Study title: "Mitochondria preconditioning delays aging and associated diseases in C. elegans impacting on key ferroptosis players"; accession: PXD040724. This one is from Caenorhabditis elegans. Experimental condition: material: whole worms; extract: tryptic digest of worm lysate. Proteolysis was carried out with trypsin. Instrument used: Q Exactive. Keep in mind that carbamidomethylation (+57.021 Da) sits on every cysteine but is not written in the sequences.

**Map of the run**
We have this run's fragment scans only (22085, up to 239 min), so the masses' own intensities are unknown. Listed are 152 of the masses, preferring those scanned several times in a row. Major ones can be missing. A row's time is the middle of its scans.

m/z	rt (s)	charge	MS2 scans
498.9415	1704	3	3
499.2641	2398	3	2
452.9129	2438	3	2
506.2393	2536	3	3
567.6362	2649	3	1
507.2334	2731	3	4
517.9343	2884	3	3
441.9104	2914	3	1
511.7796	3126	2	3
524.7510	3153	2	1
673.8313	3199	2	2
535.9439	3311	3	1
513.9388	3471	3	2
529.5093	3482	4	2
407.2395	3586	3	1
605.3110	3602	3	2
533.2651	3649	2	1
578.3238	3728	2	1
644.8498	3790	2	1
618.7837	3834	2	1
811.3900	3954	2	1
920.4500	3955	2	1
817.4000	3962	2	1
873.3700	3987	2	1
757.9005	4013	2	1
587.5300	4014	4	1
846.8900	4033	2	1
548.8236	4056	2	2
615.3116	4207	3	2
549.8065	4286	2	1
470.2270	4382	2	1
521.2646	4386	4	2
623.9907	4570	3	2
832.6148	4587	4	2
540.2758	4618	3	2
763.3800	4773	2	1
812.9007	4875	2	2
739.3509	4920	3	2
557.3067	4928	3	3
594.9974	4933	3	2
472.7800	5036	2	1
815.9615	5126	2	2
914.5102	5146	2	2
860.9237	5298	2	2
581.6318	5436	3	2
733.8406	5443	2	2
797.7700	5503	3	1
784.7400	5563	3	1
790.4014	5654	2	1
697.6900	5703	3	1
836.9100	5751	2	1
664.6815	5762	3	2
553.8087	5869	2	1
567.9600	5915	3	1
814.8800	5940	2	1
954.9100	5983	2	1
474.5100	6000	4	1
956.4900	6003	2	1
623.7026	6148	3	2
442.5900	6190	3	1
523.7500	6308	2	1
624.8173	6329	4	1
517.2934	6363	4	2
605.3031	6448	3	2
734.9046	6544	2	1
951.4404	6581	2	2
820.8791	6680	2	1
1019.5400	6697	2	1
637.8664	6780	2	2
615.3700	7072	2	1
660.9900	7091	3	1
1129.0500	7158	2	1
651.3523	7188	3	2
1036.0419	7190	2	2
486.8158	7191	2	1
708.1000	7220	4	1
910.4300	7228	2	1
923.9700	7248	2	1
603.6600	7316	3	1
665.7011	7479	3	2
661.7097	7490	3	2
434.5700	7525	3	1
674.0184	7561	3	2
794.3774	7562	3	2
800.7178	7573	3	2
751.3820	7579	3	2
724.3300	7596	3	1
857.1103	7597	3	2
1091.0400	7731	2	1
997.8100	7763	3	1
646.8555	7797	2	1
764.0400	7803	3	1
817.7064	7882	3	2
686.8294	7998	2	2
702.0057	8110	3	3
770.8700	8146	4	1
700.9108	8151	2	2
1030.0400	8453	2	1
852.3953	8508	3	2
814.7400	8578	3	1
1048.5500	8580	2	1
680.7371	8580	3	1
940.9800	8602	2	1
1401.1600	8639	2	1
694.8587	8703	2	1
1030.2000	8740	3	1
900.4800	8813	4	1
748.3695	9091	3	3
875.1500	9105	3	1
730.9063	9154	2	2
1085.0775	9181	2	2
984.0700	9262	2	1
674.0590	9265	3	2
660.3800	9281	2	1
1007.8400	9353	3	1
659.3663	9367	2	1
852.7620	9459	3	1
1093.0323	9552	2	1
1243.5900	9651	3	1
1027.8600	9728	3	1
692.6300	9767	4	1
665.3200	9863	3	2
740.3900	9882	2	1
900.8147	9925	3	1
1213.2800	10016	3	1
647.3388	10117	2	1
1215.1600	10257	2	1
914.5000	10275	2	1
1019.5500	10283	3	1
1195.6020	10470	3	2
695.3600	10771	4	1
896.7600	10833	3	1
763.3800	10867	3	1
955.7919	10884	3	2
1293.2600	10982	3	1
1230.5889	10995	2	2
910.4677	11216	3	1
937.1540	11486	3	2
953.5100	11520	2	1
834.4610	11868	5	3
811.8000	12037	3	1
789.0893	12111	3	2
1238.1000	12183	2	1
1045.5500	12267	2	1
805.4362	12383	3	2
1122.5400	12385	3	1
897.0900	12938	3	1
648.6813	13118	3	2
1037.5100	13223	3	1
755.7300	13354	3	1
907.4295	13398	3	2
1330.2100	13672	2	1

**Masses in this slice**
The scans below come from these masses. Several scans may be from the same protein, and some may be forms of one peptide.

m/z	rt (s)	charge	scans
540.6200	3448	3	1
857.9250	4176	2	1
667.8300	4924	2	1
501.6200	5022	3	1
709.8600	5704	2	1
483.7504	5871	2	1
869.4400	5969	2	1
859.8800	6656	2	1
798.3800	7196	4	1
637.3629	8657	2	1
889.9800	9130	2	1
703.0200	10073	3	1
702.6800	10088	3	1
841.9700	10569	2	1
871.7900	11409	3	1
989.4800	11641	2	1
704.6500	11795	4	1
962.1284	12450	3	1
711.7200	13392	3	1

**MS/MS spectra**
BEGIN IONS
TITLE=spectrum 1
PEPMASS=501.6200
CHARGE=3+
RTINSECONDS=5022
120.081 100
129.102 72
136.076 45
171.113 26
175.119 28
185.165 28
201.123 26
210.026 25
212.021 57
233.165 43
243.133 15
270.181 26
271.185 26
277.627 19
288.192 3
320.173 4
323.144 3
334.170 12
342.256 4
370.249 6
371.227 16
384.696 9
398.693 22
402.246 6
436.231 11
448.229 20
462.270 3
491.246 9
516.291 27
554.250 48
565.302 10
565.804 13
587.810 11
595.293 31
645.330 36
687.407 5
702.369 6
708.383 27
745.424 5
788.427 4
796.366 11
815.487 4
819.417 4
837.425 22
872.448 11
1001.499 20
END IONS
Top candidate: FLLKENLENLNR
Est. probability: 90%
From: Fatty acyl-CoA reductase (fard-1, Q9TZL9)
Fragment matches: immonium F = 120.081; y(1) = 175.119; a(2) = 233.165; int(LKE) = 371.227; y(3) = 402.246; y(4) = 516.291; y(9)++ = 565.302; y(9)++ isotope = 565.804; y(5) = 645.330; b(6) = 745.424; y(8) = 1001.499
Probable second peptide in the scan: MREHLELFWSR, 3+, precursor 501.92. Ions: y(3) = 448.229; b(4) = 554.250; y(5) = 708.383; y(6) = 837.425

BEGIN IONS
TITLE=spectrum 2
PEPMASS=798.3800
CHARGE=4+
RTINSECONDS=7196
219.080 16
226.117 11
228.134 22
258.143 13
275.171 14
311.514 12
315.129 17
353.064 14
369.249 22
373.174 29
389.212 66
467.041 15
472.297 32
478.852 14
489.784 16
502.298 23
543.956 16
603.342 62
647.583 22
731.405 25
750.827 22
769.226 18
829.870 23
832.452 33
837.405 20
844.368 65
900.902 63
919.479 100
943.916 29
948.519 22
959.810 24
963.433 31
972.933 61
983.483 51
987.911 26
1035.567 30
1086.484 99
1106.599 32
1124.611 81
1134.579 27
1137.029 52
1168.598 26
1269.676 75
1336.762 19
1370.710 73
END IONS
Top candidate: VVGWYHSHPGYGCWLSGIDVSTQTLNQK picked at isotope +1
Est. probability: 90%
From: COP9 signalosome complex subunit 5 (csn-5, P91001)
Fragment matches: y(2)-NH3 = 258.143; y(2) = 275.171; y(3) = 389.212; y(4) = 502.298; y(5) = 603.342; y(6) = 731.405; b(13)++ = 750.827; y(7) = 832.452; y(8) = 919.479; b(16)++ = 943.916; b(17)-H2O++ = 963.433; b(19)++ = 1086.484

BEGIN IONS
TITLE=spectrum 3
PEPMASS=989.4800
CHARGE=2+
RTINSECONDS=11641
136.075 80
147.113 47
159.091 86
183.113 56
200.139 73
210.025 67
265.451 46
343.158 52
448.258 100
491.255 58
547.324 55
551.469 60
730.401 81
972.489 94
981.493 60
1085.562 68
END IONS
Top candidate: QVDWNSYLFDYVMGIK
Est. probability: 90%
From: Fatty acyl-CoA reductase (fard-1, Q9TZL9)
Fragment matches: immonium Y = 136.075; y(1) = 147.113; immonium W = 159.091; a(2) = 200.139; b(3) = 343.158; y(4) = 448.258; y(5) = 547.324; y(8) = 972.489; y(9) = 1085.562

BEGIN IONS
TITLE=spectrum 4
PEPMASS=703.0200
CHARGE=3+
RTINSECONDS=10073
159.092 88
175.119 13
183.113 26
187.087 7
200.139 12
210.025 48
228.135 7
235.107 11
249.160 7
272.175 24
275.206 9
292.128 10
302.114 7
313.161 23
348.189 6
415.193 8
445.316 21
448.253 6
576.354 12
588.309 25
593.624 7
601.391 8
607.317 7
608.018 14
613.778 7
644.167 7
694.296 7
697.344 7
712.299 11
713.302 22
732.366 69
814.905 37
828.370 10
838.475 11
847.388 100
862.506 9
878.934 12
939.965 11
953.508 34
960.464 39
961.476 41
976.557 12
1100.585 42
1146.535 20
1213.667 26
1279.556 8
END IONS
Top candidate: QVDWNSYLFDYVMGIKK picked at isotope +1
Est. probability: 98%
From: Fatty acyl-CoA reductase (fard-1, Q9TZL9)
Fragment matches: immonium W = 159.092; a(2) = 200.139; b(2) = 228.135; y(2) = 275.206; y(4) = 445.316; y(5) = 576.354; b(6)-H2O = 712.299; b(6)-NH3 = 713.302; y(7) = 838.475; y(15)++ = 939.965; y(8) = 953.508; y(9) = 1100.585; y(10) = 1213.667

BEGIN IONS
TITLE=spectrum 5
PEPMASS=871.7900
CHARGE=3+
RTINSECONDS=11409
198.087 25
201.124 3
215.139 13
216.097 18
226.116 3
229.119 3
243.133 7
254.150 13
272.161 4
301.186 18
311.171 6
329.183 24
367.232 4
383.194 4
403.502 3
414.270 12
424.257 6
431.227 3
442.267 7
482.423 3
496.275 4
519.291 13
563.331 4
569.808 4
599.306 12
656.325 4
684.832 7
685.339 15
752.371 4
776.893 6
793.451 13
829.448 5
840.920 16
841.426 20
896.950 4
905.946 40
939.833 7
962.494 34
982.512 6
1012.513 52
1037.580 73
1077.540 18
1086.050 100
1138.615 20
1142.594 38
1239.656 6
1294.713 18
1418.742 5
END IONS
Top candidate: GSALLFTIEQALGDNSRFEQFLR picked at isotope +1
Est. probability: 90%
From: Aminopeptidase ltah-1.1 (ltah-1.1, G5EFT4)
Fragment matches: b(3)-H2O = 198.087; int(TI) = 215.139; b(3) = 216.097; int(IE) = 243.133; int(SAL-H2O) = 254.150; int(SAL) = 272.161; a(4) = 301.186; b(4)-H2O = 311.171; b(4) = 329.183; a(5) = 414.270; b(5)-H2O = 424.257; b(5) = 442.267; y(4) = 563.331; y(10)++ = 656.325; y(11)++ = 684.832; y(11)++ isotope = 685.339; y(13)++ = 776.893; y(14)++ = 840.920; y(14)++ isotope = 841.426; y(17)++ = 1012.513; y(18)-NH3++ = 1077.540; y(18)++ = 1086.050; y(19)++ = 1142.594

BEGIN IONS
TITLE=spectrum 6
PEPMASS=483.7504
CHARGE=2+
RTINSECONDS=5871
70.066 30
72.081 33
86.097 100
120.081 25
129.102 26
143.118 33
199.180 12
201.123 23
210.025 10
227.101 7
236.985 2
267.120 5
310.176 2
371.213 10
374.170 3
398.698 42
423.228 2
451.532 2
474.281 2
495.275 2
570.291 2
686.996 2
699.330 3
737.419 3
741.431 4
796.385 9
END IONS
Top candidate: GLPEFFEK
Est. probability: 99%
From: Fatty acyl-CoA reductase (fard-1, Q9TZL9)
Fragment matches: immonium P = 70.066; immonium L/I = 86.097; immonium F = 120.081; y(1)-H2O = 129.102; a(2) = 143.118; int(PE) = 227.101; int(PEF) = 374.170; y(6)++ = 398.698; y(3) = 423.228; y(4) = 570.291; y(5) = 699.330; y(6) = 796.385

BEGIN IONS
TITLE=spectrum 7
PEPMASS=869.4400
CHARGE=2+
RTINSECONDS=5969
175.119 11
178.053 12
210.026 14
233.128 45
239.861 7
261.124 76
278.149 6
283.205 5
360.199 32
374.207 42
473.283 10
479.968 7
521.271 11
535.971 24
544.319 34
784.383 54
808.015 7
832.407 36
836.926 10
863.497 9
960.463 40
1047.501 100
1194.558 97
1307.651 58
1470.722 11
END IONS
Top candidate: VAPYLFSQCQAINAR
Est. probability: 99%
From: Aminopeptidase ltah-1.1 (ltah-1.1, G5EFT4)
Fragment matches: y(1) = 175.119; int(PY-CO) = 233.128; int(PY) = 261.124; y(3) = 360.199; int(PYL) = 374.207; y(4) = 473.283; b(5) = 544.319; y(13)++ = 784.383; y(7) = 832.407; y(8) = 960.463; y(9) = 1047.501; b(10) = 1194.558; y(11) = 1307.651; y(12) = 1470.722

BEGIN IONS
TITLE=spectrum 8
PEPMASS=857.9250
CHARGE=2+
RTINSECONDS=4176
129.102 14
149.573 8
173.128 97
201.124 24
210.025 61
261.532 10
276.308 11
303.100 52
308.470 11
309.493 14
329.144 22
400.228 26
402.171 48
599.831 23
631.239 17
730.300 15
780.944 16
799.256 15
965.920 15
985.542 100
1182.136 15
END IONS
Top candidate: (ac)-MEVDNVKPSSSVPQR
Est. probability: 90%
From: COP9 signalosome complex subunit 5 (csn-5, P91001)
Fragment matches: b(2) = 303.100; int(VDN) = 329.144; y(3) = 400.228; b(3) = 402.171; y(11)++ = 599.831; b(5) = 631.239; b(6) = 730.300; y(9) = 985.542

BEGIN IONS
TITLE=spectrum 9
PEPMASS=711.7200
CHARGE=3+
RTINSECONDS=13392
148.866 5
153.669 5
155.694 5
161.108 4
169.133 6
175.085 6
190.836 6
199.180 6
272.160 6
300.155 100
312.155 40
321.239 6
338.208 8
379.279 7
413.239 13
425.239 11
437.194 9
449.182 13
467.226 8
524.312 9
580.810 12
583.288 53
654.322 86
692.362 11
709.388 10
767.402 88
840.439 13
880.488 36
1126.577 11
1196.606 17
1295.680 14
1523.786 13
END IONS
Top candidate: ADIIPVDIVANMIIASASYR picked at isotope +1
Est. probability: 90%
From: Fatty acyl-CoA reductase (fard-1, Q9TZL9)
Fragment matches: a(3) = 272.160; b(3) = 300.155; int(PVD) = 312.155; b(4) = 413.239; int(IPVD) = 425.239; y(5) = 583.288; y(6) = 654.322; y(7) = 767.402; y(8) = 880.488; y(11) = 1196.606; y(12) = 1295.680; y(14) = 1523.786

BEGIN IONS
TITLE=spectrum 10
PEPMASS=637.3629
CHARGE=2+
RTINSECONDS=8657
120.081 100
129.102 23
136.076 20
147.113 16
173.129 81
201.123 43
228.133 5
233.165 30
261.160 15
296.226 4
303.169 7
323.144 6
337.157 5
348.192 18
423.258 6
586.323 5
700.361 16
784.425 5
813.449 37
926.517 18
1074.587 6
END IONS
Top candidate: SLFLINYYIK
Est. probability: 99%
From: Fatty acyl-CoA reductase (fard-1, Q9TZL9)
Fragment matches: immonium F = 120.081; y(1)-H2O = 129.102; immonium Y = 136.076; y(1) = 147.113; a(2) = 173.129; b(2) = 201.123; int(IN) = 228.133; int(LF-CO) = 233.165; int(LF) = 261.160; b(3) = 348.192; y(3) = 423.258; y(4) = 586.323; y(5) = 700.361; y(6) = 813.449

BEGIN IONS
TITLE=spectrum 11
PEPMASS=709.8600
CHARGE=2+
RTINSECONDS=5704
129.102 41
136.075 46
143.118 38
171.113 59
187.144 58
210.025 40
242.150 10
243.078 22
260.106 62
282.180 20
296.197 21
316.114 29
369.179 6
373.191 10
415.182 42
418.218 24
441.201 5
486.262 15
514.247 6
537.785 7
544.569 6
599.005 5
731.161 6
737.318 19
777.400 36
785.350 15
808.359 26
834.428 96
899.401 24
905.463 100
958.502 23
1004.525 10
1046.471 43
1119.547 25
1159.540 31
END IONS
Top candidate: VAEDVAGPYVWGR
Est. probability: 99%
From: Aminopeptidase ltah-1.1 (ltah-1.1, G5EFT4)
Fragment matches: immonium Y = 136.075; a(2) = 143.118; b(2) = 171.113; int(AED) = 316.114; b(4) = 415.182; y(3) = 418.218; b(5) = 514.247; y(6) = 777.400; y(7) = 834.428; y(8) = 905.463; y(9) = 1004.525; y(10) = 1119.547

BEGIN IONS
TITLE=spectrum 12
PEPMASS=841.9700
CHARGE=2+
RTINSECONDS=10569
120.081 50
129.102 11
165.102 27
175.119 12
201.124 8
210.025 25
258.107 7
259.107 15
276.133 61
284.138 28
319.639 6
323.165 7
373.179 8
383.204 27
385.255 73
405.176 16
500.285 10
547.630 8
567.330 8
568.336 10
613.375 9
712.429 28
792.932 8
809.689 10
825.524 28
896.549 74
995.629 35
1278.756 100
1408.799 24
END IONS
Top candidate: FQEPWVAIVIDPLR
Est. probability: 99%
From: COP9 signalosome complex subunit 5 (csn-5, P91001)
Fragment matches: immonium F = 120.081; y(1) = 175.119; int(QE) = 258.107; b(2)-NH3 = 259.107; b(2) = 276.133; int(PW) = 284.138; y(3) = 385.255; b(3) = 405.176; y(4) = 500.285; int(PWVAI) = 567.330; y(5) = 613.375; y(6) = 712.429; y(7) = 825.524; y(8) = 896.549; y(9) = 995.629; y(11) = 1278.756

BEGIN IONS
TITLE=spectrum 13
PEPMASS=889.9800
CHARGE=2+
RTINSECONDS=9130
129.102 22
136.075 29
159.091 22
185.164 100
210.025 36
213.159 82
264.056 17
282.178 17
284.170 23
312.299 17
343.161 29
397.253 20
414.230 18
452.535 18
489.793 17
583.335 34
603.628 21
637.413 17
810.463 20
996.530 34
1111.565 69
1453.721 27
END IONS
Top candidate: VILDNIDWNLWLHK
Est. probability: 99%
From: Aminopeptidase ltah-1.1 (ltah-1.1, G5EFT4)
Fragment matches: y(1)-H2O = 129.102; immonium W = 159.091; a(2) = 185.164; b(2) = 213.159; y(2) = 284.170; int(LDN) = 343.161; y(3) = 397.253; y(4) = 583.335; y(6) = 810.463; y(7) = 996.530; y(8) = 1111.565; y(11) = 1453.721

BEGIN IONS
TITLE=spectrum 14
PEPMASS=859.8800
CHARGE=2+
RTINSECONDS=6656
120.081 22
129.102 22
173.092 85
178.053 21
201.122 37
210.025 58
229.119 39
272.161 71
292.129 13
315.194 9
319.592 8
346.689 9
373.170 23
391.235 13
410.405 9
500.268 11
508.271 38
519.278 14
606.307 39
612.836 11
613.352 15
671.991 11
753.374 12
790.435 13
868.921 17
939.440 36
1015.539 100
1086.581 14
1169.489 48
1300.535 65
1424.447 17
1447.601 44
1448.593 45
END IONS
Top candidate: TAVFMDDGEFSSGLDK
Est. probability: 99%
From: Cullin-2 (cul-2, Q17390)
Fragment matches: immonium F = 120.081; y(1)-H2O = 129.102; b(2) = 173.092; b(3) = 272.161; int(SGLD) = 373.170; y(5) = 519.278; y(6) = 606.307; y(7) = 753.374; y(9) = 939.440; y(11) = 1169.489; y(12) = 1300.535; y(13) = 1447.601; y(13) isotope = 1448.593
Probable second peptide in the scan: VETGIIKPGM(ox)VVTFAPQNVTTEVK, 3+, precursor 858.80. Ions: b(2) = 229.119; b(5) = 500.268; b(6) = 613.352; y(7) = 790.435; y(9) = 1015.539; y(10) = 1086.581

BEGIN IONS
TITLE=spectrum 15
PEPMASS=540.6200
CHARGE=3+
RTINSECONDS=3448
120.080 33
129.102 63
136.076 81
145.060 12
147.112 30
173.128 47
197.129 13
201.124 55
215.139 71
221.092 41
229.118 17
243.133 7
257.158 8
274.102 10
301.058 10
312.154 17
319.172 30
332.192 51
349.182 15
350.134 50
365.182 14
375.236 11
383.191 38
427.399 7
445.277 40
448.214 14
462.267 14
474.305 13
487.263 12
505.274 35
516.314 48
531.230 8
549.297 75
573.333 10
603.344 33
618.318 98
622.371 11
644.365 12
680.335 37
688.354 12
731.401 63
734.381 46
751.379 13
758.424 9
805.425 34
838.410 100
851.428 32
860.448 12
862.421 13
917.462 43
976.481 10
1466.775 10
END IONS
Top candidate: KAGFTLEDNQALGQK
Est. probability: 99%
From: Aminopeptidase ltah-1.1 (ltah-1.1, G5EFT4)
Fragment matches: b(3)-H2O++ = 120.080; y(1)-H2O = 129.102; y(1) = 147.112; b(3) = 257.158; y(3) = 332.192; y(4) = 445.277; b(5)-H2O = 487.263; b(5) = 505.274; y(5) = 516.314; y(6) = 644.365; y(7) = 758.424; b(8) = 862.421; b(9) = 976.481

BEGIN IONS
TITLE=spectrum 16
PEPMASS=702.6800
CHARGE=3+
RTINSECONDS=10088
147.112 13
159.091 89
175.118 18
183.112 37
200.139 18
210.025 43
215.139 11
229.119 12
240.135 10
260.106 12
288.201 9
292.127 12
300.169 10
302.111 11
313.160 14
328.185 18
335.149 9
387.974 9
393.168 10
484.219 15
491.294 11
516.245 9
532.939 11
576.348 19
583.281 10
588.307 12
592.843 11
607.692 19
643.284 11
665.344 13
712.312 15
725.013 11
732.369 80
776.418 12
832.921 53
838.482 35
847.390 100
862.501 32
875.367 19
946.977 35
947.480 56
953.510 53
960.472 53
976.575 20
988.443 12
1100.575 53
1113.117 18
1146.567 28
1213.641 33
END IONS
Top candidate: QVDWNSYLFDYVMGIKK
Est. probability: 90%
From: Fatty acyl-CoA reductase (fard-1, Q9TZL9)
Fragment matches: y(1) = 147.112; immonium W = 159.091; a(2) = 200.139; y(5) = 576.348; b(5) = 643.284; y(7) = 838.482; b(7)-H2O = 875.367; y(8) = 953.510; b(8)-H2O = 988.443; y(9) = 1100.575

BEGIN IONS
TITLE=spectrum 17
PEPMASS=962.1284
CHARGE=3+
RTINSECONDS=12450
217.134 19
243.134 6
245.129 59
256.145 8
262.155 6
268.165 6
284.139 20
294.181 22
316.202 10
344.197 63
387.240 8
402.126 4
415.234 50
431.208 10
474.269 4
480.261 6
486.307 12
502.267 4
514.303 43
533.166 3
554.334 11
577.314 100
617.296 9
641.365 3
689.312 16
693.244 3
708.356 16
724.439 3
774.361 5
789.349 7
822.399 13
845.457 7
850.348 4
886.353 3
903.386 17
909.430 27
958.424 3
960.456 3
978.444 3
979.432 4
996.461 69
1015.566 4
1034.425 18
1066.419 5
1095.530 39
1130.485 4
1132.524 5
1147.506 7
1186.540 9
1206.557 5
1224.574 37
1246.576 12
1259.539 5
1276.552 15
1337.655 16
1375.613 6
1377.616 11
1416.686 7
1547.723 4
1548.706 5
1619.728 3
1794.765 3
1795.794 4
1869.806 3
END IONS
Top candidate: AVPFVPISGFNGDNMLEVSSNMPWFK picked at isotope +1
Est. probability: 90%
From: Elongation factor 1-alpha (eef-1A.1, P53013)
Fragment matches: int(PF-CO) = 217.134; int(LE) = 243.134; int(PF) = 245.129; int(PW-CO) = 256.145; b(3) = 268.165; int(PW) = 284.139; y(2) = 294.181; int(VPF) = 344.197; a(4) = 387.240; b(4) = 415.234; int(PWF) = 431.208; y(3) = 480.261; a(5) = 486.307; int(PISGF) = 502.267; b(5) = 514.303; int(PFVPI) = 554.334; y(4) = 577.314; int(PFVPIS) = 641.365; y(5) = 708.356; b(7) = 724.439; y(6) = 822.399; y(7) = 909.430; y(8)-H2O = 978.444; y(8)-NH3 = 979.432; y(8) = 996.461; b(10) = 1015.566; y(9) = 1095.530; y(10)-H2O = 1206.557; y(10) = 1224.574; y(11) = 1337.655

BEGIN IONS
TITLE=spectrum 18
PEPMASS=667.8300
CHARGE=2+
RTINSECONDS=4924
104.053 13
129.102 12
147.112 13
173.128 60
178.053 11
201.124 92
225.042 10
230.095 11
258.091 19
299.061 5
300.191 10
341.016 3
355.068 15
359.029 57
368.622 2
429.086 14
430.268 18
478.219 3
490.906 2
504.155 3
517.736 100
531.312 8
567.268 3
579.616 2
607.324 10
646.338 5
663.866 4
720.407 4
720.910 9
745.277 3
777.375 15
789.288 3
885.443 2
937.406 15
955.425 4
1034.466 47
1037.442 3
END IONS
Top candidate: SIVPCMDTPSVK picked at isotope +1
Est. probability: 99%
From: Aminopeptidase ltah-1.1 (ltah-1.1, G5EFT4)
Fragment matches: immonium M = 104.053; y(1)-H2O = 129.102; y(1) = 147.112; a(2) = 173.128; b(2) = 201.124; int(PC-CO) = 230.095; int(PC) = 258.091; b(3) = 300.191; y(4) = 430.268; int(PCMD) = 504.155; y(9)++ = 517.736; y(5) = 531.312; y(10)++ = 567.268; y(6) = 646.338; y(7) = 777.375; y(8) = 937.406; y(9) = 1034.466

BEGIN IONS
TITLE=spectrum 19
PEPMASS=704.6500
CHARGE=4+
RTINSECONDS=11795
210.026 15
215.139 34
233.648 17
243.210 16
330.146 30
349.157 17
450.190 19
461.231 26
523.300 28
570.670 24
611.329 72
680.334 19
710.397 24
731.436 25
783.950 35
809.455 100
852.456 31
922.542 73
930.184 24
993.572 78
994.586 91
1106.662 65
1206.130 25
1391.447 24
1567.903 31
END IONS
Top candidate: TIFSFKQPVSIPSYLLAIVVGHLER picked at isotope +1
Est. probability: 90%
From: Aminopeptidase ltah-1.1 (ltah-1.1, G5EFT4)
Fragment matches: b(2) = 215.139; y(5) = 611.329; y(6) = 710.397; y(14)++ = 783.950; y(7) = 809.455; b(7) = 852.456; y(8) = 922.542; y(9) = 993.572; y(10) = 1106.662

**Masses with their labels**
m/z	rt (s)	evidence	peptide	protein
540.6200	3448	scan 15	KAGFTLEDNQALGQK	ltah-1.1
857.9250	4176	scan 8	(ac)-MEVDNVKPSSSVPQR	csn-5
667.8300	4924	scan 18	SIVPCMDTPSVK picked at isotope +1	ltah-1.1
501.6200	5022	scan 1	FLLKENLENLNR	fard-1
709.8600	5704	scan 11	VAEDVAGPYVWGR	ltah-1.1
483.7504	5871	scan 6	GLPEFFEK	fard-1
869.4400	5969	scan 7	VAPYLFSQCQAINAR	ltah-1.1
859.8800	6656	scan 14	TAVFMDDGEFSSGLDK	cul-2
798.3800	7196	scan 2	VVGWYHSHPGYGCWLSGIDVSTQTLNQK picked at isotope +1	csn-5
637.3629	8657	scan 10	SLFLINYYIK	fard-1
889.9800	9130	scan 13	VILDNIDWNLWLHK	ltah-1.1
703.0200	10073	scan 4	QVDWNSYLFDYVMGIKK picked at isotope +1	fard-1
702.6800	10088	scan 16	QVDWNSYLFDYVMGIKK	fard-1
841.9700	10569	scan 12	FQEPWVAIVIDPLR	csn-5
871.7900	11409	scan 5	GSALLFTIEQALGDNSRFEQFLR picked at isotope +1	ltah-1.1
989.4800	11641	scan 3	QVDWNSYLFDYVMGIK	fard-1
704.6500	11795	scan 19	TIFSFKQPVSIPSYLLAIVVGHLER picked at isotope +1	ltah-1.1
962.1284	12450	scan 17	AVPFVPISGFNGDNMLEVSSNMPWFK picked at isotope +1	eef-1A.1
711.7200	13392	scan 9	ADIIPVDIVANMIIASASYR picked at isotope +1	fard-1

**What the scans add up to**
- Scans 1, 3, 4, 6, 9, 10 and 16: 6 peptides of Fatty acyl-CoA reductase (fard-1, Q9TZL9). These scans cover residues 274-293, 348-357, 406-413 and 428-456 of its 536 residues.
- Scans 2, 8 and 12: 3 peptides of COP9 signalosome complex subunit 5 (csn-5, P91001). These scans cover residues 1-15 and 134-175 of its 368 residues.
- Scans 5, 7, 11, 13, 15, 18 and 19: 7 peptides of Aminopeptidase ltah-1.1 (ltah-1.1, G5EFT4). These scans cover residues 75-89, 130-156, 189-213, 245-257, 390-412 and 441-454 of its 609 residues.